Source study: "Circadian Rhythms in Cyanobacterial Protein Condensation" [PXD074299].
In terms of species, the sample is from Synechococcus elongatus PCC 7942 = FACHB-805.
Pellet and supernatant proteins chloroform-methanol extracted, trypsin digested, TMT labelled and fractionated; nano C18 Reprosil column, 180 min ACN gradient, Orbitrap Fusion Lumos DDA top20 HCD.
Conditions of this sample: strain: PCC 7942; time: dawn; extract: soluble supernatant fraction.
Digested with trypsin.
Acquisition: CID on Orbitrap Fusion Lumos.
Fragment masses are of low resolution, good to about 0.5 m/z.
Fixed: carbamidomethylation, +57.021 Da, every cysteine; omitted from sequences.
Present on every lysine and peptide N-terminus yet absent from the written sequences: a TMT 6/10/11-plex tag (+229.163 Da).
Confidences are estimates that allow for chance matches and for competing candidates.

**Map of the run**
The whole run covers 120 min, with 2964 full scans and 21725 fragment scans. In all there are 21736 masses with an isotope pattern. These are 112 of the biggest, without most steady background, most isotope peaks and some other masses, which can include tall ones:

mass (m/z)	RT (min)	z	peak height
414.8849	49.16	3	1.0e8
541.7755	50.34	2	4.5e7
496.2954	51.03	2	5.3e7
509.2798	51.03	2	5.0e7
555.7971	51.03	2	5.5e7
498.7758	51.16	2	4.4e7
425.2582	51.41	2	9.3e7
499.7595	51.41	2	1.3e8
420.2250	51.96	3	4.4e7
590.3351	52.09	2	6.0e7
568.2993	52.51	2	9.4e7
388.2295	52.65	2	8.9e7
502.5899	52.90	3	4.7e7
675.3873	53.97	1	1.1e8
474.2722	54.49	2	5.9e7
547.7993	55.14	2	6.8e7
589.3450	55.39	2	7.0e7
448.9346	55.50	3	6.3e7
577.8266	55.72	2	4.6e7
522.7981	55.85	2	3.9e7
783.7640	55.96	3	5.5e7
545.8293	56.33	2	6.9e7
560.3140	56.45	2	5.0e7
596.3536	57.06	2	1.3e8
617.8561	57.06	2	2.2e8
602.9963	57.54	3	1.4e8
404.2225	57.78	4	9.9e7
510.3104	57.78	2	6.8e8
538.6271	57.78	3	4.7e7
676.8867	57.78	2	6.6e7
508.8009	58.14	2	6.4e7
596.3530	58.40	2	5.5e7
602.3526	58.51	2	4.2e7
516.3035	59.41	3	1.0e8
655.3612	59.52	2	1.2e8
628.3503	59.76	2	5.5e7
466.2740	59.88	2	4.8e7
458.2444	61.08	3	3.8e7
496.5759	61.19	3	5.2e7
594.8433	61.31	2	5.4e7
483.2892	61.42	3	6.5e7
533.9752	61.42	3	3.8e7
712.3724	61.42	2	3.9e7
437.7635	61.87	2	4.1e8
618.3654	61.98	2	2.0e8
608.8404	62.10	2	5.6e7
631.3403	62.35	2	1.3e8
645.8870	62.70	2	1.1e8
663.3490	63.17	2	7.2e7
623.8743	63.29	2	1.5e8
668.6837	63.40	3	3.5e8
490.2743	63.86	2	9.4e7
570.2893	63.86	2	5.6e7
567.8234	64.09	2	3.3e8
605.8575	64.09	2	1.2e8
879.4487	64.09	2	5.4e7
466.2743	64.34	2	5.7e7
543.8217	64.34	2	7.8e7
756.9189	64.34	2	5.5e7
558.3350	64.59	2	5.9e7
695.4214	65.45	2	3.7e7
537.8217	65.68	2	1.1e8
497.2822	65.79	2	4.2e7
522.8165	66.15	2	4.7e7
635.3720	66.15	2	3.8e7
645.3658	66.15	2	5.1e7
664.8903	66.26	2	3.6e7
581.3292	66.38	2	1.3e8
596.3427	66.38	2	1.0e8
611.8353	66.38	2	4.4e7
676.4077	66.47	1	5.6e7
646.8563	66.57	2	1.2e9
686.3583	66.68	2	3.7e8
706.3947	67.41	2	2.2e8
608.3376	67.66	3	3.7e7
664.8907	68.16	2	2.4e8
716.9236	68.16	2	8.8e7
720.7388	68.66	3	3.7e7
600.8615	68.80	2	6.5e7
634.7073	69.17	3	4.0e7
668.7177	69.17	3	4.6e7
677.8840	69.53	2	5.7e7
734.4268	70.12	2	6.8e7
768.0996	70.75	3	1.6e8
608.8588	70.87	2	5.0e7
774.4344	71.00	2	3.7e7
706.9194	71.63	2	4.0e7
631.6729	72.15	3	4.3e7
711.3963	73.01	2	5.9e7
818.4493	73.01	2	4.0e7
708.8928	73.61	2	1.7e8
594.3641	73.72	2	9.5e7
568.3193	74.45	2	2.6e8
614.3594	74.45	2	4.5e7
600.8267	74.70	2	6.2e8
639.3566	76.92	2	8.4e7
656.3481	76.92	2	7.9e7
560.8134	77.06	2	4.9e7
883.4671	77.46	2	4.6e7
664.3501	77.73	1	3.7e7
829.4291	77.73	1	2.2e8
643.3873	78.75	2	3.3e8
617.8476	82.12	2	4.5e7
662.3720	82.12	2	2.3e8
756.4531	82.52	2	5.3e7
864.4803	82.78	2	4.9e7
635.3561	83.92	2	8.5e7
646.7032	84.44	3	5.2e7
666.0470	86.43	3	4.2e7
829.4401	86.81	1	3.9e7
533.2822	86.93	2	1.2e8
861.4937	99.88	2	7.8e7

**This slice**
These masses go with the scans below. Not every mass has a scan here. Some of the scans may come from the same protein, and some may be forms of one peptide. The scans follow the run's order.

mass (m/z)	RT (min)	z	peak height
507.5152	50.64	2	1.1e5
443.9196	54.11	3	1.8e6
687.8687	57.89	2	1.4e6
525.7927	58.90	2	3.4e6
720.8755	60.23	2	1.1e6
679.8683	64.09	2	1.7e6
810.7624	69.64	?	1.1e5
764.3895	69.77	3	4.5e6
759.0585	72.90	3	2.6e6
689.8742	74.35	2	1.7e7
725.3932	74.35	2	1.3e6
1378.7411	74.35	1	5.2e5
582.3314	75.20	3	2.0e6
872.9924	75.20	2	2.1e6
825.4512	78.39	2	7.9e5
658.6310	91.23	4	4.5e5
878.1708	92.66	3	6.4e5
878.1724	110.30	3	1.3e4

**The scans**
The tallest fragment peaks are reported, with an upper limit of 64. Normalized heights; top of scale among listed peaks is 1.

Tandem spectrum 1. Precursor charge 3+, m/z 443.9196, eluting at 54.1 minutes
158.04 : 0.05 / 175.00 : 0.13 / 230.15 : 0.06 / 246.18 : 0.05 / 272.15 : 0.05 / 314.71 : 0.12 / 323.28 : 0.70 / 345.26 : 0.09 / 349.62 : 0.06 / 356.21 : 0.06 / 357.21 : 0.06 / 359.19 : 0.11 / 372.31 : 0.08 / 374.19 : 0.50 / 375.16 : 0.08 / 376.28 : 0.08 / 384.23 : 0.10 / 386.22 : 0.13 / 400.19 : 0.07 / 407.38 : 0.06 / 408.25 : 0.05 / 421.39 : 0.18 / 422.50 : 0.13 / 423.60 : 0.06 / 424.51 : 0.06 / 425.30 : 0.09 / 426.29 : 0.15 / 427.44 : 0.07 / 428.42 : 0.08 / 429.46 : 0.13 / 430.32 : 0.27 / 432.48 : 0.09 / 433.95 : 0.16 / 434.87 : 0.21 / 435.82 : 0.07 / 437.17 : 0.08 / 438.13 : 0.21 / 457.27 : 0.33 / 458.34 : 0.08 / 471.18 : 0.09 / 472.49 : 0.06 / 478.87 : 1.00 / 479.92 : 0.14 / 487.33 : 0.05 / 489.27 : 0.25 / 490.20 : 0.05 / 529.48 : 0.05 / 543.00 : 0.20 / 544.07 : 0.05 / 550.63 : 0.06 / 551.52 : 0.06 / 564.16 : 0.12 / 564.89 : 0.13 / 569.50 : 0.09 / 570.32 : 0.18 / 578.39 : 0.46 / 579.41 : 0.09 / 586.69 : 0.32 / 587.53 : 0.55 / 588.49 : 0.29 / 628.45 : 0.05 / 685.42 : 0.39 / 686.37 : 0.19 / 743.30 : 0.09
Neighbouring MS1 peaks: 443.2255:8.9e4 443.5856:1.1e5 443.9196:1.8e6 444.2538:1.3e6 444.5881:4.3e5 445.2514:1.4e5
Peptide: GVALDRDQAR
Chance of being right: 99%
Also possible: none found
Protein: aspartate kinase (Synpcc7942_1001, Q31PI8)
Ion assignments:
158.04 : 0.05 = y1-NH3 / 175.00 : 0.13 = y1 / 230.15 : 0.06 = unknown / 246.18 : 0.05 = y2 / 272.15 : 0.05 = unknown / 314.71 : 0.12 = unknown / 323.28 : 0.70 = y5 2+ / 345.26 : 0.09 = unknown / 349.62 : 0.06 = unknown / 356.21 : 0.06 = y3-H2O / 357.21 : 0.06 = unknown / 359.19 : 0.11 = unknown / 372.31 : 0.08 = unknown / 374.19 : 0.50 = y3 / 375.16 : 0.08 = y3 M+1 / 376.28 : 0.08 = unknown / 384.23 : 0.10 = unknown / 386.22 : 0.13 = b2 / 400.19 : 0.07 = unknown / 407.38 : 0.06 = unknown / 408.25 : 0.05 = unknown / 421.39 : 0.18 = b6 2+ / 422.50 : 0.13 = unknown / 423.60 : 0.06 = unknown / 424.51 : 0.06 = unknown / 425.30 : 0.09 = unknown / 426.29 : 0.15 = unknown / 427.44 : 0.07 = unknown / 428.42 : 0.08 = unknown / 429.46 : 0.13 = unknown / 430.32 : 0.27 = unknown / 432.48 : 0.09 = unknown / 433.95 : 0.16 = unknown / 434.87 : 0.21 = unknown / 435.82 : 0.07 = unknown / 437.17 : 0.08 = y7 2+ / 438.13 : 0.21 = precursor-H2O 3+ / 457.27 : 0.33 = b3 / 458.34 : 0.08 = b3 M+1 / 471.18 : 0.09 = y4-H2O / 472.49 : 0.06 = unknown / 478.87 : 1.00 = b7 2+ / 479.92 : 0.14 = unknown / 487.33 : 0.05 = unknown / 489.27 : 0.25 = y4 / 490.20 : 0.05 = y4 M+1 / 529.48 : 0.05 = unknown / 543.00 : 0.20 = b8 2+ / 544.07 : 0.05 = unknown / 550.63 : 0.06 = unknown / 551.52 : 0.06 = unknown / 564.16 : 0.12 = unknown / 564.89 : 0.13 = unknown / 569.50 : 0.09 = b9-H2O 2+ / 570.32 : 0.18 = b4 / 578.39 : 0.46 = b9 2+ / 579.41 : 0.09 = unknown / 586.69 : 0.32 = unknown / 587.53 : 0.55 = unknown / 588.49 : 0.29 = unknown / 628.45 : 0.05 = unknown / 685.42 : 0.39 = b5 / 686.37 : 0.19 = b5 M+1 / 743.30 : 0.09 = y6-NH3

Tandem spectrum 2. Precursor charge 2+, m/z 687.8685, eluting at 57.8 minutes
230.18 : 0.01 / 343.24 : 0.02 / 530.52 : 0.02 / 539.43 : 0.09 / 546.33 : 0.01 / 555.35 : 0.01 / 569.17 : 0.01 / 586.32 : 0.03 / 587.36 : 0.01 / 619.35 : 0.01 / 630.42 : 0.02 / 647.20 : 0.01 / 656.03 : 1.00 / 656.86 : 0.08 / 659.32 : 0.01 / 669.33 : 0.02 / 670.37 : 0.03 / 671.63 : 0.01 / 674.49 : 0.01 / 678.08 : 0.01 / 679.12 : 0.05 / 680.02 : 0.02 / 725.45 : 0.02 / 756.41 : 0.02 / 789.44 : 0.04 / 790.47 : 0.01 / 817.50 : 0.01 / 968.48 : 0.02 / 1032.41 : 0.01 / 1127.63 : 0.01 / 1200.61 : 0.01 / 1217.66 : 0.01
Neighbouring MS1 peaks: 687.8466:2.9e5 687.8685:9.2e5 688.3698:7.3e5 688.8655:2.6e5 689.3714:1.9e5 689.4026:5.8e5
Peptide: IM(+15.99)EAVPANER
Chance of being right: 90%
Also possible: none found
Protein: Metallo-beta-lactamase domain-containing protein (Synpcc7942_0937, Q31PQ2)
Ion assignments:
230.18 : 0.01 = unknown / 343.24 : 0.02 = unknown / 530.52 : 0.02 = unknown / 539.43 : 0.09 = unknown / 546.33 : 0.01 = unknown / 555.35 : 0.01 = unknown / 569.17 : 0.01 = unknown / 586.32 : 0.03 = y5 / 587.36 : 0.01 = y5 M+1 / 619.35 : 0.01 = unknown / 630.42 : 0.02 = unknown / 647.20 : 0.01 = unknown / 656.03 : 1.00 = unknown / 656.86 : 0.08 = unknown / 659.32 : 0.01 = unknown / 669.33 : 0.02 = unknown / 670.37 : 0.03 = unknown / 671.63 : 0.01 = unknown / 674.49 : 0.01 = unknown / 678.08 : 0.01 = unknown / 679.12 : 0.05 = precursor-H2O 2+ / 680.02 : 0.02 = unknown / 725.45 : 0.02 = unknown / 756.41 : 0.02 = unknown / 789.44 : 0.04 = b5 / 790.47 : 0.01 = b5 M+1 / 817.50 : 0.01 = unknown / 968.48 : 0.02 = unknown / 1032.41 : 0.01 = unknown / 1127.63 : 0.01 = unknown / 1200.61 : 0.01 = b9 / 1217.66 : 0.01 = unknown

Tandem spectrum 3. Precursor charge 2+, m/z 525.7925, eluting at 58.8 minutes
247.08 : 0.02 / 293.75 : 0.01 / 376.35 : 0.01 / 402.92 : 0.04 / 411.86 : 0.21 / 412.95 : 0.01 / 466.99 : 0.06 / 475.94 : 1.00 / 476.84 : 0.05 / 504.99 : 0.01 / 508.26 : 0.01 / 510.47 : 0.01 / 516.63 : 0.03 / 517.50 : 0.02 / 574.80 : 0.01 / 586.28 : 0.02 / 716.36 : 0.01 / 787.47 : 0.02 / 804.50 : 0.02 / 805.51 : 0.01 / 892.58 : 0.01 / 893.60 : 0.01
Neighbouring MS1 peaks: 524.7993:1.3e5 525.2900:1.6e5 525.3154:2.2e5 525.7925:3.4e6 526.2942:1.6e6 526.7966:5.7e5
Peptide: FVVEGDR
Chance of being right: 60%
Also possible: none found
Protein: Metallo-beta-lactamase domain-containing protein (Synpcc7942_0937, Q31PQ2), if the peptide is right
Ion assignments:
247.08 : 0.02 = unknown / 293.75 : 0.01 = unknown / 376.35 : 0.01 = unknown / 402.92 : 0.04 = unknown / 411.86 : 0.21 = unknown / 412.95 : 0.01 = unknown / 466.99 : 0.06 = unknown / 475.94 : 1.00 = y4 or b2 / 476.84 : 0.05 = unknown / 504.99 : 0.01 = unknown / 508.26 : 0.01 = unknown / 510.47 : 0.01 = unknown / 516.63 : 0.03 = precursor-H2O 2+ / 517.50 : 0.02 = unknown / 574.80 : 0.01 = unknown / 586.28 : 0.02 = unknown / 716.36 : 0.01 = unknown / 787.47 : 0.02 = unknown / 804.50 : 0.02 = unknown / 805.51 : 0.01 = unknown / 892.58 : 0.01 = unknown / 893.60 : 0.01 = unknown

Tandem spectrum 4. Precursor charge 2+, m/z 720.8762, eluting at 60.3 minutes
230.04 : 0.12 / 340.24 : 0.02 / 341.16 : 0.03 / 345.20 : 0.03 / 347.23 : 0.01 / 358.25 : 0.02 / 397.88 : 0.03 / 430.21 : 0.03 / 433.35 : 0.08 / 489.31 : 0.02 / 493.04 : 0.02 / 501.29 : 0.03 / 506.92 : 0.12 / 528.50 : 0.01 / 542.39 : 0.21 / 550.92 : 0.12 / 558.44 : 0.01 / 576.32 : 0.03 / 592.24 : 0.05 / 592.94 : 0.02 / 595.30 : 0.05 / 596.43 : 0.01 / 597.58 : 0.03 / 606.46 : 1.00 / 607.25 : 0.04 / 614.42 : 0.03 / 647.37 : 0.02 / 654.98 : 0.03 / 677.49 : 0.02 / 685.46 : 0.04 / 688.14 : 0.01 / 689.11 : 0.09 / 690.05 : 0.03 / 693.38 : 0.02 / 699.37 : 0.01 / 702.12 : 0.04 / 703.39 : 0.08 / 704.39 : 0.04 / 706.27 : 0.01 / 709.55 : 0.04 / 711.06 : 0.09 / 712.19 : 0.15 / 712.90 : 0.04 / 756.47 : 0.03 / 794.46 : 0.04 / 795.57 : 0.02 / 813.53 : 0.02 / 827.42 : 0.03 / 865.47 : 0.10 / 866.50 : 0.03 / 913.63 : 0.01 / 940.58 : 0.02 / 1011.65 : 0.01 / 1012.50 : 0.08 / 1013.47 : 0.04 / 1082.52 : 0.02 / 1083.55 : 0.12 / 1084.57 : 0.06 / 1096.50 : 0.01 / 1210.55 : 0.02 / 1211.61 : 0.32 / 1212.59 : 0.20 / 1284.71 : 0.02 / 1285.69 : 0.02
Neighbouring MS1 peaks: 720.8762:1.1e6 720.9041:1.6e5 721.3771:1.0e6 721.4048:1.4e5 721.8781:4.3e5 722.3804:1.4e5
Peptide: DIHQAAFAQPN
Chance of being right: 99%
Also possible: none found
Protein: Polyamine aminopropyltransferase (speE, Q31QK9)
Ion assignments:
230.04 : 0.12 = y2 / 340.24 : 0.02 = y3-H2O / 341.16 : 0.03 = y3-NH3 / 345.20 : 0.03 = b1 / 347.23 : 0.01 = unknown / 358.25 : 0.02 = y3 / 397.88 : 0.03 = unknown / 430.21 : 0.03 = a2 / 433.35 : 0.08 = b6 2+ / 489.31 : 0.02 = unknown / 493.04 : 0.02 = unknown / 501.29 : 0.03 = unknown / 506.92 : 0.12 = b7 2+ / 528.50 : 0.01 = unknown / 542.39 : 0.21 = b8 2+ / 550.92 : 0.12 = unknown / 558.44 : 0.01 = unknown / 576.32 : 0.03 = y5 / 592.24 : 0.05 = unknown / 592.94 : 0.02 = unknown / 595.30 : 0.05 = b3 / 596.43 : 0.01 = b3 M+1 / 597.58 : 0.03 = unknown / 606.46 : 1.00 = b9 2+ / 607.25 : 0.04 = unknown / 614.42 : 0.03 = unknown / 647.37 : 0.02 = y6 / 654.98 : 0.03 = unknown / 677.49 : 0.02 = unknown / 685.46 : 0.04 = unknown / 688.14 : 0.01 = unknown / 689.11 : 0.09 = unknown / 690.05 : 0.03 = unknown / 693.38 : 0.02 = unknown / 699.37 : 0.01 = unknown / 702.12 : 0.04 = unknown / 703.39 : 0.08 = unknown / 704.39 : 0.04 = unknown / 706.27 : 0.01 = unknown / 709.55 : 0.04 = unknown / 711.06 : 0.09 = unknown / 712.19 : 0.15 = unknown / 712.90 : 0.04 = unknown / 756.47 : 0.03 = unknown / 794.46 : 0.04 = b5 / 795.57 : 0.02 = b5 M+1 / 813.53 : 0.02 = unknown / 827.42 : 0.03 = unknown / 865.47 : 0.10 = b6 / 866.50 : 0.03 = b6 M+1 / 913.63 : 0.01 = unknown / 940.58 : 0.02 = unknown / 1011.65 : 0.01 = unknown / 1012.50 : 0.08 = b7 / 1013.47 : 0.04 = b7 M+1 / 1082.52 : 0.02 = unknown / 1083.55 : 0.12 = b8 / 1084.57 : 0.06 = b8 M+1 / 1096.50 : 0.01 = unknown / 1210.55 : 0.02 = unknown / 1211.61 : 0.32 = b9 / 1212.59 : 0.20 = b9 M+1 / 1284.71 : 0.02 = unknown / 1285.69 : 0.02 = unknown

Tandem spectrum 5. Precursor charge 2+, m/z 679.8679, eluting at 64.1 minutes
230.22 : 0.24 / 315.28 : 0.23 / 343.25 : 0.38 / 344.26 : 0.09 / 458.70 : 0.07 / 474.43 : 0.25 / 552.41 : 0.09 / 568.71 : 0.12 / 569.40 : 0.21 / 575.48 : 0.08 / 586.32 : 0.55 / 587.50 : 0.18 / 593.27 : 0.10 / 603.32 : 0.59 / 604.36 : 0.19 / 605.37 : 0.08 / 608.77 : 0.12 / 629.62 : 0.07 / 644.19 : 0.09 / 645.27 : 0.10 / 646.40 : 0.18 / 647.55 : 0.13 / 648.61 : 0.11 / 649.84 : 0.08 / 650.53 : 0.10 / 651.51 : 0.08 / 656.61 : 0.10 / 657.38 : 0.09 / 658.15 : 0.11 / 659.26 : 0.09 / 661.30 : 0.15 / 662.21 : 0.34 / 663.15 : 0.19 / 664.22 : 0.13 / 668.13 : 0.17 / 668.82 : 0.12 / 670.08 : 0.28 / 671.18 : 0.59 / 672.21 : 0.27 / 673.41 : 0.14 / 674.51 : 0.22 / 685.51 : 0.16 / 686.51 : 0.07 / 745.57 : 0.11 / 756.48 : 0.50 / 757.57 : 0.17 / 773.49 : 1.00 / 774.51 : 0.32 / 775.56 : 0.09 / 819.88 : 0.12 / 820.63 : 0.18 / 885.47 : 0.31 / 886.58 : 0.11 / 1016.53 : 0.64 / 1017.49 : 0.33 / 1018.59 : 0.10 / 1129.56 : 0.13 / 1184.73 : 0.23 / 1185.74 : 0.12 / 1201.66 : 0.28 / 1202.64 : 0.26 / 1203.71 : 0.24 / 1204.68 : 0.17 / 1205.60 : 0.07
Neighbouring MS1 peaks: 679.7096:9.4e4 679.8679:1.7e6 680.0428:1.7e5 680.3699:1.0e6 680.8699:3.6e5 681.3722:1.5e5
Relative to scan 2, this peptide measures about 16.00 Da lighter. The peaks in common include scan 2's y5. Moved by the same mass: scan 2's b5 to 773.49, b9 to 1184.73.
Peptide: IMEAVPANER
Chance of being right: 99%
Also possible: none found
Protein: Metallo-beta-lactamase domain-containing protein (Synpcc7942_0937, Q31PQ2)
Ion assignments:
230.22 : 0.24 = unknown / 315.28 : 0.23 = a1 / 343.25 : 0.38 = b1 / 344.26 : 0.09 = unknown / 458.70 : 0.07 = unknown / 474.43 : 0.25 = b2 / 552.41 : 0.09 = unknown / 568.71 : 0.12 = unknown / 569.40 : 0.21 = unknown / 575.48 : 0.08 = a3 / 586.32 : 0.55 = y5 / 587.50 : 0.18 = y5 M+1 / 593.27 : 0.10 = unknown / 603.32 : 0.59 = b3 / 604.36 : 0.19 = b3 M+1 / 605.37 : 0.08 = unknown / 608.77 : 0.12 = unknown / 629.62 : 0.07 = unknown / 644.19 : 0.09 = unknown / 645.27 : 0.10 = unknown / 646.40 : 0.18 = a4 / 647.55 : 0.13 = unknown / 648.61 : 0.11 = unknown / 649.84 : 0.08 = unknown / 650.53 : 0.10 = unknown / 651.51 : 0.08 = unknown / 656.61 : 0.10 = unknown / 657.38 : 0.09 = unknown / 658.15 : 0.11 = unknown / 659.26 : 0.09 = unknown / 661.30 : 0.15 = unknown / 662.21 : 0.34 = unknown / 663.15 : 0.19 = unknown / 664.22 : 0.13 = unknown / 668.13 : 0.17 = unknown / 668.82 : 0.12 = unknown / 670.08 : 0.28 = unknown / 671.18 : 0.59 = precursor-H2O 2+ / 672.21 : 0.27 = unknown / 673.41 : 0.14 = unknown / 674.51 : 0.22 = b4 / 685.51 : 0.16 = y6 / 686.51 : 0.07 = y6 M+1 / 745.57 : 0.11 = unknown / 756.48 : 0.50 = y7 / 757.57 : 0.17 = y7 M+1 / 773.49 : 1.00 = b5 / 774.51 : 0.32 = b5 M+1 / 775.56 : 0.09 = unknown / 819.88 : 0.12 = unknown / 820.63 : 0.18 = unknown / 885.47 : 0.31 = y8 / 886.58 : 0.11 = y8 M+1 / 1016.53 : 0.64 = y9 / 1017.49 : 0.33 = y9 M+1 / 1018.59 : 0.10 = unknown / 1129.56 : 0.13 = unknown / 1184.73 : 0.23 = b9 / 1185.74 : 0.12 = b9 M+1 / 1201.66 : 0.28 = unknown / 1202.64 : 0.26 = unknown / 1203.71 : 0.24 = unknown / 1204.68 : 0.17 = unknown / 1205.60 : 0.07 = unknown

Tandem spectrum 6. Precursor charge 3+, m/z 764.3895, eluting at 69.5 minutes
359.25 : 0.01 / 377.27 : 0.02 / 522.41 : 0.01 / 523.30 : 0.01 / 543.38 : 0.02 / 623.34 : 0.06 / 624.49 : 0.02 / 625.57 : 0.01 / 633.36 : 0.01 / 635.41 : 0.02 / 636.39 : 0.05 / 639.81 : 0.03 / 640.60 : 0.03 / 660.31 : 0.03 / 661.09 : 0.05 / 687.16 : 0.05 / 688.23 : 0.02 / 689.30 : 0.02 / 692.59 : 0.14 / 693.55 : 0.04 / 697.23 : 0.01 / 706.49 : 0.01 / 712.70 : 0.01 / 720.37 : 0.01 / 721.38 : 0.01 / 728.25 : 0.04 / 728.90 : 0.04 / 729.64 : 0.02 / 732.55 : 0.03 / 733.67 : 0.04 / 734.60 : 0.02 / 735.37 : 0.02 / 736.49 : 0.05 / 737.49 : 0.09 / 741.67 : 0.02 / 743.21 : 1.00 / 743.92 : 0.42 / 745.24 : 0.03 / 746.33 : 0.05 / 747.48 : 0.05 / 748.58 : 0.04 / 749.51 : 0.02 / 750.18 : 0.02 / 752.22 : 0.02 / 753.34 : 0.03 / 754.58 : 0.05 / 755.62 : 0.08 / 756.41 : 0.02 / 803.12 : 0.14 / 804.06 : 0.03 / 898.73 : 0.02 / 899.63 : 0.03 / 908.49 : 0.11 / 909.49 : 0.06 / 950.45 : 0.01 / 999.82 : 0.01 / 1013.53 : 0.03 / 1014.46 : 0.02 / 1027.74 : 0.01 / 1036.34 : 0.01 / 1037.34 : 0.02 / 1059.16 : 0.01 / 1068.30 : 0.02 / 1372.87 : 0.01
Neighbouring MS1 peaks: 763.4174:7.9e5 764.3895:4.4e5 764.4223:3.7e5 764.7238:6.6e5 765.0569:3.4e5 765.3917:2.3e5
Peptide: SLLYSDITRPGGN(+0.98)M(+15.99)YTTR
Chance of being right: 95%
Also possible: none found
Protein: Allophycocyanin beta chain (apcB, P06113)
Ion assignments:
359.25 : 0.01 = unknown / 377.27 : 0.02 = unknown / 522.41 : 0.01 = unknown / 523.30 : 0.01 = unknown / 543.38 : 0.02 = unknown / 623.34 : 0.06 = unknown / 624.49 : 0.02 = unknown / 625.57 : 0.01 = unknown / 633.36 : 0.01 = unknown / 635.41 : 0.02 = unknown / 636.39 : 0.05 = unknown / 639.81 : 0.03 = b9 2+ / 640.60 : 0.03 = unknown / 660.31 : 0.03 = unknown / 661.09 : 0.05 = unknown / 687.16 : 0.05 = y5 / 688.23 : 0.02 = y5 M+1 / 689.30 : 0.02 = unknown / 692.59 : 0.14 = y12 2+ / 693.55 : 0.04 = unknown / 697.23 : 0.01 = unknown / 706.49 : 0.01 = unknown / 712.70 : 0.01 = unknown / 720.37 : 0.01 = unknown / 721.38 : 0.01 = unknown / 728.25 : 0.04 = unknown / 728.90 : 0.04 = unknown / 729.64 : 0.02 = unknown / 732.55 : 0.03 = unknown / 733.67 : 0.04 = unknown / 734.60 : 0.02 = unknown / 735.37 : 0.02 = unknown / 736.49 : 0.05 = b12-H2O 2+ / 737.49 : 0.09 = unknown / 741.67 : 0.02 = unknown / 743.21 : 1.00 = unknown / 743.92 : 0.42 = unknown / 745.24 : 0.03 = unknown / 746.33 : 0.05 = unknown / 747.48 : 0.05 = unknown / 748.58 : 0.04 = unknown / 749.51 : 0.02 = unknown / 750.18 : 0.02 = unknown / 752.22 : 0.02 = unknown / 753.34 : 0.03 = unknown / 754.58 : 0.05 = unknown / 755.62 : 0.08 = unknown / 756.41 : 0.02 = unknown / 803.12 : 0.14 = b13 2+ / 804.06 : 0.03 = unknown / 898.73 : 0.02 = unknown / 899.63 : 0.03 = unknown / 908.49 : 0.11 = b6 / 909.49 : 0.06 = b6 M+1 / 950.45 : 0.01 = unknown / 999.82 : 0.01 = unknown / 1013.53 : 0.03 = y9 / 1014.46 : 0.02 = y9 M+1 / 1027.74 : 0.01 = unknown / 1036.34 : 0.01 = unknown / 1037.34 : 0.02 = unknown / 1059.16 : 0.01 = unknown / 1068.30 : 0.02 = unknown / 1372.87 : 0.01 = unknown

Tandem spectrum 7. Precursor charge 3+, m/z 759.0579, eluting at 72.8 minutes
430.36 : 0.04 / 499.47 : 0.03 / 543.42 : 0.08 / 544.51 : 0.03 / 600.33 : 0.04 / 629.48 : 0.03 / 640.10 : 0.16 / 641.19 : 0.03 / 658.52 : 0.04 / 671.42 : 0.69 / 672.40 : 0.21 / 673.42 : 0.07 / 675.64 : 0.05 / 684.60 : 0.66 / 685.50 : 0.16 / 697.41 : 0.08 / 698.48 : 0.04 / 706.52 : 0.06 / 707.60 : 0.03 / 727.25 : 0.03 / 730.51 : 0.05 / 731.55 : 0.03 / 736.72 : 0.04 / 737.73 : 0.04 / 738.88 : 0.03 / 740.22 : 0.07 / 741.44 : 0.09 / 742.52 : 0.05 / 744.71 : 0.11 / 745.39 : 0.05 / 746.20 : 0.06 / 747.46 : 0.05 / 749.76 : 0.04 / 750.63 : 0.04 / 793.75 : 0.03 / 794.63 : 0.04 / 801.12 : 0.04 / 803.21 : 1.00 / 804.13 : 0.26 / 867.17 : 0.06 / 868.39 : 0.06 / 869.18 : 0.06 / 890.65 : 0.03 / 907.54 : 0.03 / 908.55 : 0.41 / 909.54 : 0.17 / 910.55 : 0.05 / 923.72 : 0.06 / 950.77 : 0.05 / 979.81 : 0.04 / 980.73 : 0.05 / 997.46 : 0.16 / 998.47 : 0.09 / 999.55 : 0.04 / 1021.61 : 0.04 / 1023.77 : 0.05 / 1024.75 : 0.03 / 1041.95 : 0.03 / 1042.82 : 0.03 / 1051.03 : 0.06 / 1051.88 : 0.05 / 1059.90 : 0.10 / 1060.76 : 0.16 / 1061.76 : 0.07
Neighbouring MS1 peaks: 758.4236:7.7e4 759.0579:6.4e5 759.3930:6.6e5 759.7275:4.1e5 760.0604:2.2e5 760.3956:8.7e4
Compared with scan 6, the neutral mass is about 15.99 Da lighter. Shared peaks include scan 6's b6, b9 2+ and b13 2+. Moved by the same mass, divided by the ion's charge: that scan's y5 to 671.42, y9 to 997.46, y12 2+ to 684.60.
Peptide: SLLYSDITRPGGN(+0.98)MYTTR
Chance of being right: 98%
Also possible: none found
Protein: Allophycocyanin beta chain (apcB, P06113)
Ion assignments:
430.36 : 0.04 = b2 / 499.47 : 0.03 = unknown / 543.42 : 0.08 = b3 / 544.51 : 0.03 = b3 M+1 / 600.33 : 0.04 = unknown / 629.48 : 0.03 = unknown / 640.10 : 0.16 = b9 2+ / 641.19 : 0.03 = unknown / 658.52 : 0.04 = unknown / 671.42 : 0.69 = y5 / 672.40 : 0.21 = y5 M+1 / 673.42 : 0.07 = unknown / 675.64 : 0.05 = unknown / 684.60 : 0.66 = y12 2+ / 685.50 : 0.16 = unknown / 697.41 : 0.08 = unknown / 698.48 : 0.04 = unknown / 706.52 : 0.06 = b4 / 707.60 : 0.03 = b4 M+1 / 727.25 : 0.03 = unknown / 730.51 : 0.05 = unknown / 731.55 : 0.03 = unknown / 736.72 : 0.04 = unknown / 737.73 : 0.04 = unknown / 738.88 : 0.03 = unknown / 740.22 : 0.07 = unknown / 741.44 : 0.09 = unknown / 742.52 : 0.05 = unknown / 744.71 : 0.11 = unknown / 745.39 : 0.05 = unknown / 746.20 : 0.06 = unknown / 747.46 : 0.05 = unknown / 749.76 : 0.04 = unknown / 750.63 : 0.04 = unknown / 793.75 : 0.03 = unknown / 794.63 : 0.04 = unknown / 801.12 : 0.04 = unknown / 803.21 : 1.00 = b13 2+ / 804.13 : 0.26 = unknown / 867.17 : 0.06 = unknown / 868.39 : 0.06 = unknown / 869.18 : 0.06 = unknown / 890.65 : 0.03 = unknown / 907.54 : 0.03 = unknown / 908.55 : 0.41 = b6 / 909.54 : 0.17 = b6 M+1 / 910.55 : 0.05 = unknown / 923.72 : 0.06 = unknown / 950.77 : 0.05 = unknown / 979.81 : 0.04 = unknown / 980.73 : 0.05 = unknown / 997.46 : 0.16 = y9 / 998.47 : 0.09 = y9 M+1 / 999.55 : 0.04 = unknown / 1021.61 : 0.04 = b7 / 1023.77 : 0.05 = unknown / 1024.75 : 0.03 = unknown / 1041.95 : 0.03 = unknown / 1042.82 : 0.03 = unknown / 1051.03 : 0.06 = b17 2+ / 1051.88 : 0.05 = unknown / 1059.90 : 0.10 = unknown / 1060.76 : 0.16 = unknown / 1061.76 : 0.07 = unknown

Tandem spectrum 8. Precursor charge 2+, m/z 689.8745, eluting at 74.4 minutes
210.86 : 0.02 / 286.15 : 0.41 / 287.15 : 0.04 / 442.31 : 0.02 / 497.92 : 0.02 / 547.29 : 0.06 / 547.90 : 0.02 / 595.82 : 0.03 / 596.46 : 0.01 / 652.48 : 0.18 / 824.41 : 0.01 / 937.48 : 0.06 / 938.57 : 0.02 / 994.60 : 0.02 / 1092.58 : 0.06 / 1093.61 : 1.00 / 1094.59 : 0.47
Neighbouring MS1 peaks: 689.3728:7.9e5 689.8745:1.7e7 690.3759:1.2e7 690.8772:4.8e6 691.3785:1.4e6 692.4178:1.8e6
Peptide: ETYNSLGVPIG
Chance of being right: 90%
Also possible: none found
Protein: Allophycocyanin beta chain (apcB, P06113)
Ion assignments:
210.86 : 0.02 = unknown / 286.15 : 0.41 = y3 / 287.15 : 0.04 = unknown / 442.31 : 0.02 = unknown / 497.92 : 0.02 = unknown / 547.29 : 0.06 = unknown / 547.90 : 0.02 = unknown / 595.82 : 0.03 = unknown / 596.46 : 0.01 = unknown / 652.48 : 0.18 = b10 2+ / 824.41 : 0.01 = b5 / 937.48 : 0.06 = b6 / 938.57 : 0.02 = b6 M+1 / 994.60 : 0.02 = b7 / 1092.58 : 0.06 = unknown / 1093.61 : 1.00 = b8 / 1094.59 : 0.47 = b8 M+1

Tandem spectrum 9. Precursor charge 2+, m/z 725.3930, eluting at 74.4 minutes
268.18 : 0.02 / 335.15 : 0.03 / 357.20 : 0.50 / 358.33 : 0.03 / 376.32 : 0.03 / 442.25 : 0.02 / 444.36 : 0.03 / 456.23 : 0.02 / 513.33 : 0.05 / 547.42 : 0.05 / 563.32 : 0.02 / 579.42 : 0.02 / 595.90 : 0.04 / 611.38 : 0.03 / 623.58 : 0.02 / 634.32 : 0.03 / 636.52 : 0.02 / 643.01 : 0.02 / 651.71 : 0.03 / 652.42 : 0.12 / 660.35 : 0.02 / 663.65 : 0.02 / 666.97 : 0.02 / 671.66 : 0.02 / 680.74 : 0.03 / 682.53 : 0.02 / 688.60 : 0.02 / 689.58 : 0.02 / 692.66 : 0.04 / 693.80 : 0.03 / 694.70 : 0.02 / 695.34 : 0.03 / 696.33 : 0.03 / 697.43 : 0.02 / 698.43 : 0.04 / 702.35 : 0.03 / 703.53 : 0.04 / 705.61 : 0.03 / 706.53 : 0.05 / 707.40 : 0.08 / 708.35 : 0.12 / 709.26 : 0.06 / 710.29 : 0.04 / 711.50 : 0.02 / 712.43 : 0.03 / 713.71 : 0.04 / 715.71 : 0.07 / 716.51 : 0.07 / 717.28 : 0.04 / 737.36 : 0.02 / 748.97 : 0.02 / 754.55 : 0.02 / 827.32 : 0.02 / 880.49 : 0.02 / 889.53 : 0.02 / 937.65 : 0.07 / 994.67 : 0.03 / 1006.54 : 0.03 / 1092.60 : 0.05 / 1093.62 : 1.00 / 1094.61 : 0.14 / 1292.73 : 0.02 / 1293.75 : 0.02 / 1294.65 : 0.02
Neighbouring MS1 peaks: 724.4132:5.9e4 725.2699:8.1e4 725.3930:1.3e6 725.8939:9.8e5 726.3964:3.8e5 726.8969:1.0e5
Compared with scan 8, the neutral mass is about 71.04 Da heavier. The two peak together, so the shorter may have broken off the longer in the ion source. The peaks in common include scan 8's b6, b7 and b8. Shifted by that mass: scan 8's y3 to 357.20 (y4 here).
Peptide: ETYNSLGVPIGA
Chance of being right: 85%
Also possible: none found
Protein: Allophycocyanin beta chain (apcB, P06113)
Ion assignments:
268.18 : 0.02 = unknown / 335.15 : 0.03 = unknown / 357.20 : 0.50 = y4 / 358.33 : 0.03 = y4 M+1 / 376.32 : 0.03 = unknown / 442.25 : 0.02 = unknown / 444.36 : 0.03 = unknown / 456.23 : 0.02 = y5 / 513.33 : 0.05 = y6 / 547.42 : 0.05 = unknown / 563.32 : 0.02 = unknown / 579.42 : 0.02 = unknown / 595.90 : 0.04 = unknown / 611.38 : 0.03 = unknown / 623.58 : 0.02 = unknown / 634.32 : 0.03 = unknown / 636.52 : 0.02 = unknown / 643.01 : 0.02 = unknown / 651.71 : 0.03 = unknown / 652.42 : 0.12 = unknown / 660.35 : 0.02 = unknown / 663.65 : 0.02 = unknown / 666.97 : 0.02 = unknown / 671.66 : 0.02 = unknown / 680.74 : 0.03 = unknown / 682.53 : 0.02 = unknown / 688.60 : 0.02 = unknown / 689.58 : 0.02 = unknown / 692.66 : 0.04 = unknown / 693.80 : 0.03 = unknown / 694.70 : 0.02 = unknown / 695.34 : 0.03 = y8-H2O / 696.33 : 0.03 = unknown / 697.43 : 0.02 = unknown / 698.43 : 0.04 = unknown / 702.35 : 0.03 = unknown / 703.53 : 0.04 = unknown / 705.61 : 0.03 = unknown / 706.53 : 0.05 = unknown / 707.40 : 0.08 = unknown / 708.35 : 0.12 = unknown / 709.26 : 0.06 = unknown / 710.29 : 0.04 = unknown / 711.50 : 0.02 = unknown / 712.43 : 0.03 = unknown / 713.71 : 0.04 = unknown / 715.71 : 0.07 = unknown / 716.51 : 0.07 = unknown / 717.28 : 0.04 = unknown / 737.36 : 0.02 = unknown / 748.97 : 0.02 = unknown / 754.55 : 0.02 = unknown / 827.32 : 0.02 = unknown / 880.49 : 0.02 = unknown / 889.53 : 0.02 = unknown / 937.65 : 0.07 = b6 / 994.67 : 0.03 = b7 / 1006.54 : 0.03 = unknown / 1092.60 : 0.05 = unknown / 1093.62 : 1.00 = b8 / 1094.61 : 0.14 = b8 M+1 / 1292.73 : 0.02 = unknown / 1293.75 : 0.02 = unknown / 1294.65 : 0.02 = unknown

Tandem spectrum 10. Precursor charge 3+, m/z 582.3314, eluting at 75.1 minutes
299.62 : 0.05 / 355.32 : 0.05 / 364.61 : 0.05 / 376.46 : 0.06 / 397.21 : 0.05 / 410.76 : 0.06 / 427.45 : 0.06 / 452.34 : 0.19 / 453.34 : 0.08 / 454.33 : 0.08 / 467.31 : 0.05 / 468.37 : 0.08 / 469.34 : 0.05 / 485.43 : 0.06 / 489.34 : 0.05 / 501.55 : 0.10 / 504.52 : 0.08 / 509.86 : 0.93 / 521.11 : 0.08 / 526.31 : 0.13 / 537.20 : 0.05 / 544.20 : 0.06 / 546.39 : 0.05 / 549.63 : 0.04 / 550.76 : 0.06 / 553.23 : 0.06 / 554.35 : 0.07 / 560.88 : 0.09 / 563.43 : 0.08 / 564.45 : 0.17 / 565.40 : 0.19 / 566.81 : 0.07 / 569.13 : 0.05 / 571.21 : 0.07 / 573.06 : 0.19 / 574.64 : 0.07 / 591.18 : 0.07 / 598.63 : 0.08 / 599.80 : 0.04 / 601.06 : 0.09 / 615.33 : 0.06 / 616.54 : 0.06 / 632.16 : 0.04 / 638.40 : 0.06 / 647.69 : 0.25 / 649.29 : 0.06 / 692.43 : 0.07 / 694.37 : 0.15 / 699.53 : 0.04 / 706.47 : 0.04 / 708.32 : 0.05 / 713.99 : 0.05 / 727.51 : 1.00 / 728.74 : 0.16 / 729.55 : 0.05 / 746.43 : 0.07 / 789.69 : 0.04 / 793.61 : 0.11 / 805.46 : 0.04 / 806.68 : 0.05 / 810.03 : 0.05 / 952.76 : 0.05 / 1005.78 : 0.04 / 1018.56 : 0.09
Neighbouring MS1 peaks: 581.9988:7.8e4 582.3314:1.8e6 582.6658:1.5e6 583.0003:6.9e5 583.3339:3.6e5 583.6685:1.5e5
Peptide: LAAIEPQVEIYNR
Chance of being right: 99%
Also possible: none found
Protein: Polyamine aminopropyltransferase (speE, Q31QK9)
Ion assignments:
299.62 : 0.05 = unknown / 355.32 : 0.05 = unknown / 364.61 : 0.05 = unknown / 376.46 : 0.06 = unknown / 397.21 : 0.05 = unknown / 410.76 : 0.06 = unknown / 427.45 : 0.06 = unknown / 452.34 : 0.19 = y3 / 453.34 : 0.08 = unknown / 454.33 : 0.08 = unknown / 467.31 : 0.05 = unknown / 468.37 : 0.08 = unknown / 469.34 : 0.05 = unknown / 485.43 : 0.06 = b3 / 489.34 : 0.05 = unknown / 501.55 : 0.10 = unknown / 504.52 : 0.08 = unknown / 509.86 : 0.93 = y8 2+ / 521.11 : 0.08 = unknown / 526.31 : 0.13 = b8 2+ / 537.20 : 0.05 = unknown / 544.20 : 0.06 = unknown / 546.39 : 0.05 = unknown / 549.63 : 0.04 = unknown / 550.76 : 0.06 = unknown / 553.23 : 0.06 = unknown / 554.35 : 0.07 = unknown / 560.88 : 0.09 = unknown / 563.43 : 0.08 = unknown / 564.45 : 0.17 = unknown / 565.40 : 0.19 = y4 / 566.81 : 0.07 = unknown / 569.13 : 0.05 = unknown / 571.21 : 0.07 = unknown / 573.06 : 0.19 = unknown / 574.64 : 0.07 = unknown / 591.18 : 0.07 = unknown / 598.63 : 0.08 = b4 / 599.80 : 0.04 = unknown / 601.06 : 0.09 = unknown / 615.33 : 0.06 = unknown / 616.54 : 0.06 = unknown / 632.16 : 0.04 = unknown / 638.40 : 0.06 = unknown / 647.69 : 0.25 = b10 2+ / 649.29 : 0.06 = unknown / 692.43 : 0.07 = unknown / 694.37 : 0.15 = y5 / 699.53 : 0.04 = unknown / 706.47 : 0.04 = unknown / 708.32 : 0.05 = unknown / 713.99 : 0.05 = unknown / 727.51 : 1.00 = b5 / 728.74 : 0.16 = unknown / 729.55 : 0.05 = unknown / 746.43 : 0.07 = unknown / 789.69 : 0.04 = unknown / 793.61 : 0.11 = y6 / 805.46 : 0.04 = unknown / 806.68 : 0.05 = unknown / 810.03 : 0.05 = unknown / 952.76 : 0.05 = b7 / 1005.78 : 0.04 = unknown / 1018.56 : 0.09 = y8

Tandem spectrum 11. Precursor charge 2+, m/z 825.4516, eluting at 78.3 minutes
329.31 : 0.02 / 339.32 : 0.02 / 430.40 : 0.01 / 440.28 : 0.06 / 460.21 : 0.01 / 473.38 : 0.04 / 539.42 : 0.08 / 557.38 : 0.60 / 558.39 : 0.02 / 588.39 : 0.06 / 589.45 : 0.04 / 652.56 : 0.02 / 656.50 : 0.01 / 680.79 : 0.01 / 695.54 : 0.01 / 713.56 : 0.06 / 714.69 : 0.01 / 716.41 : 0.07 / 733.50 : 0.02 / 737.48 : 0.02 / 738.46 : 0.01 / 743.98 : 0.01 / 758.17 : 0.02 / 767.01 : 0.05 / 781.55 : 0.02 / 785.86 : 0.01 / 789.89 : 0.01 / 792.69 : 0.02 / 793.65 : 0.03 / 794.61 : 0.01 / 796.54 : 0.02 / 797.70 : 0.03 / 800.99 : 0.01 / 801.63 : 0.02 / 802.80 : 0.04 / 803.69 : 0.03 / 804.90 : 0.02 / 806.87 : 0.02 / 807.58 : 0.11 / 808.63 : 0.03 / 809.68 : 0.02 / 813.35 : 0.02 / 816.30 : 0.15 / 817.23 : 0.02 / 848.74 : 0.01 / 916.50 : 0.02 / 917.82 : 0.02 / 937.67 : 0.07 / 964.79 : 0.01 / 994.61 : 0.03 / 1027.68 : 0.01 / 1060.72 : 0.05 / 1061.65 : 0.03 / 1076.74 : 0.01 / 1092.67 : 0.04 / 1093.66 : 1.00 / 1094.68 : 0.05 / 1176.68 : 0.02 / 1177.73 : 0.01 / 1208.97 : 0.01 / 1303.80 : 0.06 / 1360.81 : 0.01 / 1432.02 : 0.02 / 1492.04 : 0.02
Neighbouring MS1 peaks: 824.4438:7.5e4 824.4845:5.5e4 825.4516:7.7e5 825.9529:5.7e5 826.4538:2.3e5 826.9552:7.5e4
Compared with scan 9, the neutral mass is about 200.12 Da heavier. Shared peaks include scan 9's b6, b7 and b8. Moved by the same mass: that scan's y4 to 557.38 (y6 here), y6 to 713.56 (y8 here).
Peptide: ETYNSLGVPIGATV
Chance of being right: 99%
Also possible: none found
Protein: Allophycocyanin beta chain (apcB, P06113)
Ion assignments:
329.31 : 0.02 = unknown / 339.32 : 0.02 = unknown / 430.40 : 0.01 = unknown / 440.28 : 0.06 = unknown / 460.21 : 0.01 = unknown / 473.38 : 0.04 = unknown / 539.42 : 0.08 = y6-H2O / 557.38 : 0.60 = y6 / 558.39 : 0.02 = y6 M+1 / 588.39 : 0.06 = unknown / 589.45 : 0.04 = unknown / 652.56 : 0.02 = unknown / 656.50 : 0.01 = unknown / 680.79 : 0.01 = unknown / 695.54 : 0.01 = unknown / 713.56 : 0.06 = y8 / 714.69 : 0.01 = y8 M+1 / 716.41 : 0.07 = unknown / 733.50 : 0.02 = unknown / 737.48 : 0.02 = unknown / 738.46 : 0.01 = unknown / 743.98 : 0.01 = unknown / 758.17 : 0.02 = unknown / 767.01 : 0.05 = unknown / 781.55 : 0.02 = unknown / 785.86 : 0.01 = unknown / 789.89 : 0.01 = unknown / 792.69 : 0.02 = unknown / 793.65 : 0.03 = unknown / 794.61 : 0.01 = unknown / 796.54 : 0.02 = unknown / 797.70 : 0.03 = unknown / 800.99 : 0.01 = unknown / 801.63 : 0.02 = unknown / 802.80 : 0.04 = unknown / 803.69 : 0.03 = unknown / 804.90 : 0.02 = unknown / 806.87 : 0.02 = unknown / 807.58 : 0.11 = b5-NH3 / 808.63 : 0.03 = unknown / 809.68 : 0.02 = unknown / 813.35 : 0.02 = unknown / 816.30 : 0.15 = precursor-H2O 2+ / 817.23 : 0.02 = unknown / 848.74 : 0.01 = unknown / 916.50 : 0.02 = unknown / 917.82 : 0.02 = unknown / 937.67 : 0.07 = b6 / 964.79 : 0.01 = unknown / 994.61 : 0.03 = b7 / 1027.68 : 0.01 = unknown / 1060.72 : 0.05 = unknown / 1061.65 : 0.03 = unknown / 1076.74 : 0.01 = unknown / 1092.67 : 0.04 = unknown / 1093.66 : 1.00 = b8 / 1094.68 : 0.05 = b8 M+1 / 1176.68 : 0.02 = unknown / 1177.73 : 0.01 = unknown / 1208.97 : 0.01 = unknown / 1303.80 : 0.06 = b10 / 1360.81 : 0.01 = b11 / 1432.02 : 0.02 = unknown / 1492.04 : 0.02 = unknown

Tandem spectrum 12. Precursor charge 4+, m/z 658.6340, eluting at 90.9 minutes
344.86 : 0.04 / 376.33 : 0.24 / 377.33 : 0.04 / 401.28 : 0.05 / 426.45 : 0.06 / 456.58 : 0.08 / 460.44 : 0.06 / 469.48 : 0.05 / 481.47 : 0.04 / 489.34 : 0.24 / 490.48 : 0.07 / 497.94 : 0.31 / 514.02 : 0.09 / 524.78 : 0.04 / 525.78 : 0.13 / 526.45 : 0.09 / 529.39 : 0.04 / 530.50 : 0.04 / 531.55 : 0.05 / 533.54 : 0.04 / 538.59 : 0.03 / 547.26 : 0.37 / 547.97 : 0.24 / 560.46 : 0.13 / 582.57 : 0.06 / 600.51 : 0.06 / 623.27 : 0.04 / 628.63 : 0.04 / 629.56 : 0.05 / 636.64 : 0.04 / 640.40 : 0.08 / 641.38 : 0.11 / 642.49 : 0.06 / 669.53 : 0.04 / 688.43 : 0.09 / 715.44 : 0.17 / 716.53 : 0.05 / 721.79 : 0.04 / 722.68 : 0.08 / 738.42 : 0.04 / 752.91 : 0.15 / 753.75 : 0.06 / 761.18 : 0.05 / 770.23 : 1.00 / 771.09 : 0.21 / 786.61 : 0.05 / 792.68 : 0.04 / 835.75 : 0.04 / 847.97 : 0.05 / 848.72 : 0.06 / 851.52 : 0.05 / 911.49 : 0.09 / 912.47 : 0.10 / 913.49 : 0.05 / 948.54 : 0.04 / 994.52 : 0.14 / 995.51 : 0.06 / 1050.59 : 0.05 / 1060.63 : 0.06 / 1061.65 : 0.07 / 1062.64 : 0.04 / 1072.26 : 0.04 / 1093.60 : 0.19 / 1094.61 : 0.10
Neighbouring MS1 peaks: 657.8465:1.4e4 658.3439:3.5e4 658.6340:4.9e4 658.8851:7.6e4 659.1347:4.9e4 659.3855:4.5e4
Peptide: ETYNSLGVPIGATVQAIQAIK
Chance of being right: 99%
Also possible: none found
Protein: Allophycocyanin beta chain (apcB, P06113)
Ion assignments:
344.86 : 0.04 = unknown / 376.33 : 0.24 = y1 / 377.33 : 0.04 = y1 M+1 / 401.28 : 0.05 = unknown / 426.45 : 0.06 = unknown / 456.58 : 0.08 = unknown / 460.44 : 0.06 = unknown / 469.48 : 0.05 = unknown / 481.47 : 0.04 = unknown / 489.34 : 0.24 = y2 / 490.48 : 0.07 = y2 M+1 / 497.94 : 0.31 = b7 2+ / 514.02 : 0.09 = unknown / 524.78 : 0.04 = unknown / 525.78 : 0.13 = unknown / 526.45 : 0.09 = unknown / 529.39 : 0.04 = unknown / 530.50 : 0.04 = unknown / 531.55 : 0.05 = unknown / 533.54 : 0.04 = unknown / 538.59 : 0.03 = unknown / 547.26 : 0.37 = b8 2+ / 547.97 : 0.24 = unknown / 560.46 : 0.13 = y3 / 582.57 : 0.06 = unknown / 600.51 : 0.06 = unknown / 623.27 : 0.04 = b3 / 628.63 : 0.04 = unknown / 629.56 : 0.05 = unknown / 636.64 : 0.04 = unknown / 640.40 : 0.08 = unknown / 641.38 : 0.11 = unknown / 642.49 : 0.06 = unknown / 669.53 : 0.04 = unknown / 688.43 : 0.09 = y4 / 715.44 : 0.17 = unknown / 716.53 : 0.05 = unknown / 721.79 : 0.04 = unknown / 722.68 : 0.08 = unknown / 738.42 : 0.04 = unknown / 752.91 : 0.15 = unknown / 753.75 : 0.06 = unknown / 761.18 : 0.05 = unknown / 770.23 : 1.00 = y13 2+ / 771.09 : 0.21 = unknown / 786.61 : 0.05 = unknown / 792.68 : 0.04 = unknown / 835.75 : 0.04 = unknown / 847.97 : 0.05 = unknown / 848.72 : 0.06 = unknown / 851.52 : 0.05 = unknown / 911.49 : 0.09 = unknown / 912.47 : 0.10 = unknown / 913.49 : 0.05 = unknown / 948.54 : 0.04 = unknown / 994.52 : 0.14 = b7 / 995.51 : 0.06 = b7 M+1 / 1050.59 : 0.05 = unknown / 1060.63 : 0.06 = unknown / 1061.65 : 0.07 = unknown / 1062.64 : 0.04 = unknown / 1072.26 : 0.04 = unknown / 1093.60 : 0.19 = b8 / 1094.61 : 0.10 = b8 M+1

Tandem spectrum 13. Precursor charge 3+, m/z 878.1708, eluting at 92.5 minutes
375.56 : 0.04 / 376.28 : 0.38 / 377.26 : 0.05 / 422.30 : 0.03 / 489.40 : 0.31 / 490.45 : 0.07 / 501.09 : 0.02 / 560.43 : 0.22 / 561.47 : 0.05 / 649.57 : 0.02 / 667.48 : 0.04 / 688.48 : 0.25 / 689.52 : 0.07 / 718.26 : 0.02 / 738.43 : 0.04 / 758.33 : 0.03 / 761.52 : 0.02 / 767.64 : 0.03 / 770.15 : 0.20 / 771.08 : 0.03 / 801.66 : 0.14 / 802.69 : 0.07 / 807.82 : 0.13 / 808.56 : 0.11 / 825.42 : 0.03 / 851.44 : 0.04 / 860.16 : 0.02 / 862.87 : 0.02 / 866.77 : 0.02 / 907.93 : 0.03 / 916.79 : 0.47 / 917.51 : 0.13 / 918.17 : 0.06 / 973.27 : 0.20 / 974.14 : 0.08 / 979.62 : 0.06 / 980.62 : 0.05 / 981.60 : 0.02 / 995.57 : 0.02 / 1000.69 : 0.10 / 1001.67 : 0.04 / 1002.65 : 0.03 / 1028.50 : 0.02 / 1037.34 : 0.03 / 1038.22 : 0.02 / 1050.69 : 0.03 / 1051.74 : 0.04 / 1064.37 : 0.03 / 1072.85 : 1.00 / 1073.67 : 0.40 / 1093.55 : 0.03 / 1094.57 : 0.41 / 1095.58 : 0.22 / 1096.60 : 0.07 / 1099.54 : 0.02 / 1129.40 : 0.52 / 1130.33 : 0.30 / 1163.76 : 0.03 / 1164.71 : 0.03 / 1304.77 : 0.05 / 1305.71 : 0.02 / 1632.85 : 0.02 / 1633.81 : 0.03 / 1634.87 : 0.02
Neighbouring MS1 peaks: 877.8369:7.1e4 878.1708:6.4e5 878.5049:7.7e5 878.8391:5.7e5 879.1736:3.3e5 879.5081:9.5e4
Relative to scan 12, the neutral mass is about 0.98 Da heavier. The peaks in common include that scan's y1, y2, y3, y4 and y13 2+.
Peptide: ETYN(+0.98)SLGVPIGATVQAIQAIK
Chance of being right: 95%
Also possible: none found
Protein: Allophycocyanin beta chain (apcB, P06113)
Ion assignments:
375.56 : 0.04 = unknown / 376.28 : 0.38 = y1 / 377.26 : 0.05 = y1 M+1 / 422.30 : 0.03 = unknown / 489.40 : 0.31 = y2 / 490.45 : 0.07 = y2 M+1 / 501.09 : 0.02 = unknown / 560.43 : 0.22 = y3 / 561.47 : 0.05 = y3 M+1 / 649.57 : 0.02 = unknown / 667.48 : 0.04 = unknown / 688.48 : 0.25 = y4 / 689.52 : 0.07 = y4 M+1 / 718.26 : 0.02 = unknown / 738.43 : 0.04 = b4 / 758.33 : 0.03 = unknown / 761.52 : 0.02 = unknown / 767.64 : 0.03 = b13 2+ / 770.15 : 0.20 = y13 2+ / 771.08 : 0.03 = unknown / 801.66 : 0.14 = y5 / 802.69 : 0.07 = y5 M+1 / 807.82 : 0.13 = b14-H2O 2+ / 808.56 : 0.11 = unknown / 825.42 : 0.03 = b5 / 851.44 : 0.04 = unknown / 860.16 : 0.02 = unknown / 862.87 : 0.02 = unknown / 866.77 : 0.02 = unknown / 907.93 : 0.03 = unknown / 916.79 : 0.47 = b16 2+ / 917.51 : 0.13 = unknown / 918.17 : 0.06 = unknown / 973.27 : 0.20 = b17 2+ / 974.14 : 0.08 = unknown / 979.62 : 0.06 = unknown / 980.62 : 0.05 = unknown / 981.60 : 0.02 = unknown / 995.57 : 0.02 = b7 / 1000.69 : 0.10 = y7 / 1001.67 : 0.04 = y7 M+1 / 1002.65 : 0.03 = unknown / 1028.50 : 0.02 = unknown / 1037.34 : 0.03 = unknown / 1038.22 : 0.02 = unknown / 1050.69 : 0.03 = unknown / 1051.74 : 0.04 = unknown / 1064.37 : 0.03 = unknown / 1072.85 : 1.00 = b19 2+ / 1073.67 : 0.40 = unknown / 1093.55 : 0.03 = unknown / 1094.57 : 0.41 = b8 / 1095.58 : 0.22 = b8 M+1 / 1096.60 : 0.07 = unknown / 1099.54 : 0.02 = unknown / 1129.40 : 0.52 = b20 2+ / 1130.33 : 0.30 = unknown / 1163.76 : 0.03 = unknown / 1164.71 : 0.03 = unknown / 1304.77 : 0.05 = b10 / 1305.71 : 0.02 = b10 M+1 / 1632.85 : 0.02 = b14 / 1633.81 : 0.03 = unknown / 1634.87 : 0.02 = unknown

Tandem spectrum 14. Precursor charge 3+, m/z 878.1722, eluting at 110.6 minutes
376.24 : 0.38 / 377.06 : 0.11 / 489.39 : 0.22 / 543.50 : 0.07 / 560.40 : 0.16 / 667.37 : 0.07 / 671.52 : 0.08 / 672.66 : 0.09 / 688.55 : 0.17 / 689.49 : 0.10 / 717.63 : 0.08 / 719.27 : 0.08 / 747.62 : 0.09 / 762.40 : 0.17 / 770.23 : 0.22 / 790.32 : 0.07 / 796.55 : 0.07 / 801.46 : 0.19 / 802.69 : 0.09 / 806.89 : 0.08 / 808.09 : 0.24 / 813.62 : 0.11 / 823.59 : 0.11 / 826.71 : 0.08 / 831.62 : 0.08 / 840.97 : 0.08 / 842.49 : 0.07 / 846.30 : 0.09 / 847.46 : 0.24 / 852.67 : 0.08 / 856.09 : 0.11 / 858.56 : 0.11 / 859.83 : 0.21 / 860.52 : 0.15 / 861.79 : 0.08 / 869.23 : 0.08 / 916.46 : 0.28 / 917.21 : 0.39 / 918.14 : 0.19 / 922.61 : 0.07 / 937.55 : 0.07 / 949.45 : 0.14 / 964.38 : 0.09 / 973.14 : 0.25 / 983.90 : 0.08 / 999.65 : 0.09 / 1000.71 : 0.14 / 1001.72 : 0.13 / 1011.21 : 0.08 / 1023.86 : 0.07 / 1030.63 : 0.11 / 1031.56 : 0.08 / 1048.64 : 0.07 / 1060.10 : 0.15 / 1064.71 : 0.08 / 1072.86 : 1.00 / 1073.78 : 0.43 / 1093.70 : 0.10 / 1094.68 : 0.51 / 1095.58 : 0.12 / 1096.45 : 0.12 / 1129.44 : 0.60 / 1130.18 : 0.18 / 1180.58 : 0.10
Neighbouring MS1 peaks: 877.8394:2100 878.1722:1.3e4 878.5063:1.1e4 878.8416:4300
The same precursor as scan 13, but 18 min later. The peaks in common include that scan's b20 2+, y1, y2, y3, y4, y5, y7 and y13 2+.
Peptide: ETYN(+0.98)SLGVPIGATVQAIQAIK
Chance of being right: 65%
Also possible: ETYNSLGVPIGATVQ(+0.98)AIQAIK [20%]
Protein: Allophycocyanin beta chain (apcB, P06113)
Ion assignments under the best match:
376.24 : 0.38 = y1 / 377.06 : 0.11 = y1 M+1 / 489.39 : 0.22 = y2 / 543.50 : 0.07 = y3-NH3 / 560.40 : 0.16 = y3 / 667.37 : 0.07 = unknown / 671.52 : 0.08 = y4-NH3 / 672.66 : 0.09 = unknown / 688.55 : 0.17 = y4 / 689.49 : 0.10 = y4 M+1 / 717.63 : 0.08 = unknown / 719.27 : 0.08 = unknown / 747.62 : 0.09 = unknown / 762.40 : 0.17 = unknown / 770.23 : 0.22 = y13 2+ / 790.32 : 0.07 = unknown / 796.55 : 0.07 = unknown / 801.46 : 0.19 = y5 / 802.69 : 0.09 = unknown / 806.89 : 0.08 = unknown / 808.09 : 0.24 = b14-H2O 2+ / 813.62 : 0.11 = unknown / 823.59 : 0.11 = unknown / 826.71 : 0.08 = unknown / 831.62 : 0.08 = unknown / 840.97 : 0.08 = unknown / 842.49 : 0.07 = unknown / 846.30 : 0.09 = unknown / 847.46 : 0.24 = unknown / 852.67 : 0.08 = unknown / 856.09 : 0.11 = unknown / 858.56 : 0.11 = unknown / 859.83 : 0.21 = unknown / 860.52 : 0.15 = unknown / 861.79 : 0.08 = unknown / 869.23 : 0.08 = unknown / 916.46 : 0.28 = b16 2+ / 917.21 : 0.39 = unknown / 918.14 : 0.19 = unknown / 922.61 : 0.07 = unknown / 937.55 : 0.07 = unknown / 949.45 : 0.14 = unknown / 964.38 : 0.09 = unknown / 973.14 : 0.25 = b17 2+ / 983.90 : 0.08 = unknown / 999.65 : 0.09 = unknown / 1000.71 : 0.14 = y7 / 1001.72 : 0.13 = unknown / 1011.21 : 0.08 = unknown / 1023.86 : 0.07 = unknown / 1030.63 : 0.11 = unknown / 1031.56 : 0.08 = unknown / 1048.64 : 0.07 = unknown / 1060.10 : 0.15 = unknown / 1064.71 : 0.08 = unknown / 1072.86 : 1.00 = b19 2+ / 1073.78 : 0.43 = unknown / 1093.70 : 0.10 = unknown / 1094.68 : 0.51 = b8 / 1095.58 : 0.12 = b8 M+1 / 1096.45 : 0.12 = unknown / 1129.44 : 0.60 = b20 2+ / 1130.18 : 0.18 = unknown / 1180.58 : 0.10 = unknown

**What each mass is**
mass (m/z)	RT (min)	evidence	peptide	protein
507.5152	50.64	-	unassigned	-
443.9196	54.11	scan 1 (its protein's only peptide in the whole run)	GVALDRDQAR	aspartate kinase (Q31PI8) (rests on one peptide)
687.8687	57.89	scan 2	IM(+15.99)EAVPANER	Metallo-beta-lactamase domain-containing protein (Q31PQ2)
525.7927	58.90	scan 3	FVVEGDR (uncertain)	Metallo-beta-lactamase domain-containing protein (Q31PQ2), if the peptide is right
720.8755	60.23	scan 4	DIHQAAFAQPN	speE
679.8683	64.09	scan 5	IMEAVPANER	Metallo-beta-lactamase domain-containing protein (Q31PQ2)
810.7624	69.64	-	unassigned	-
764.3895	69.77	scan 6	SLLYSDITRPGGN(+0.98)M(+15.99)YTTR	apcB
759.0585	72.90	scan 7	SLLYSDITRPGGN(+0.98)MYTTR	apcB
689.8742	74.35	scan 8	ETYNSLGVPIG	apcB
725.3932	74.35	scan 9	ETYNSLGVPIGA	apcB
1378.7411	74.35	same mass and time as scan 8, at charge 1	ETYNSLGVPIG	apcB
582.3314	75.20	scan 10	LAAIEPQVEIYNR	speE
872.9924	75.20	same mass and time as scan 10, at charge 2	LAAIEPQVEIYNR	speE
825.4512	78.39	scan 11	ETYNSLGVPIGATV	apcB
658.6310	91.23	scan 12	ETYNSLGVPIGATVQAIQAIK	apcB
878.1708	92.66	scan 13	ETYN(+0.98)SLGVPIGATVQAIQAIK	apcB
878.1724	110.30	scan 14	ETYN(+0.98)SLGVPIGATVQAIQAIK (site uncertain)	apcB

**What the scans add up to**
- Scans 4 and 10: 2 peptides of Polyamine aminopropyltransferase (speE, Q31QK9). These scans cover residues 252-275 of its 286 residues.
- Scans 6, 7, 8, 9, 11, 12, 13 and 14: 5 peptides of Allophycocyanin beta chain (apcB, P06113). These scans cover residues 59-76 and 114-134 of its 161 residues.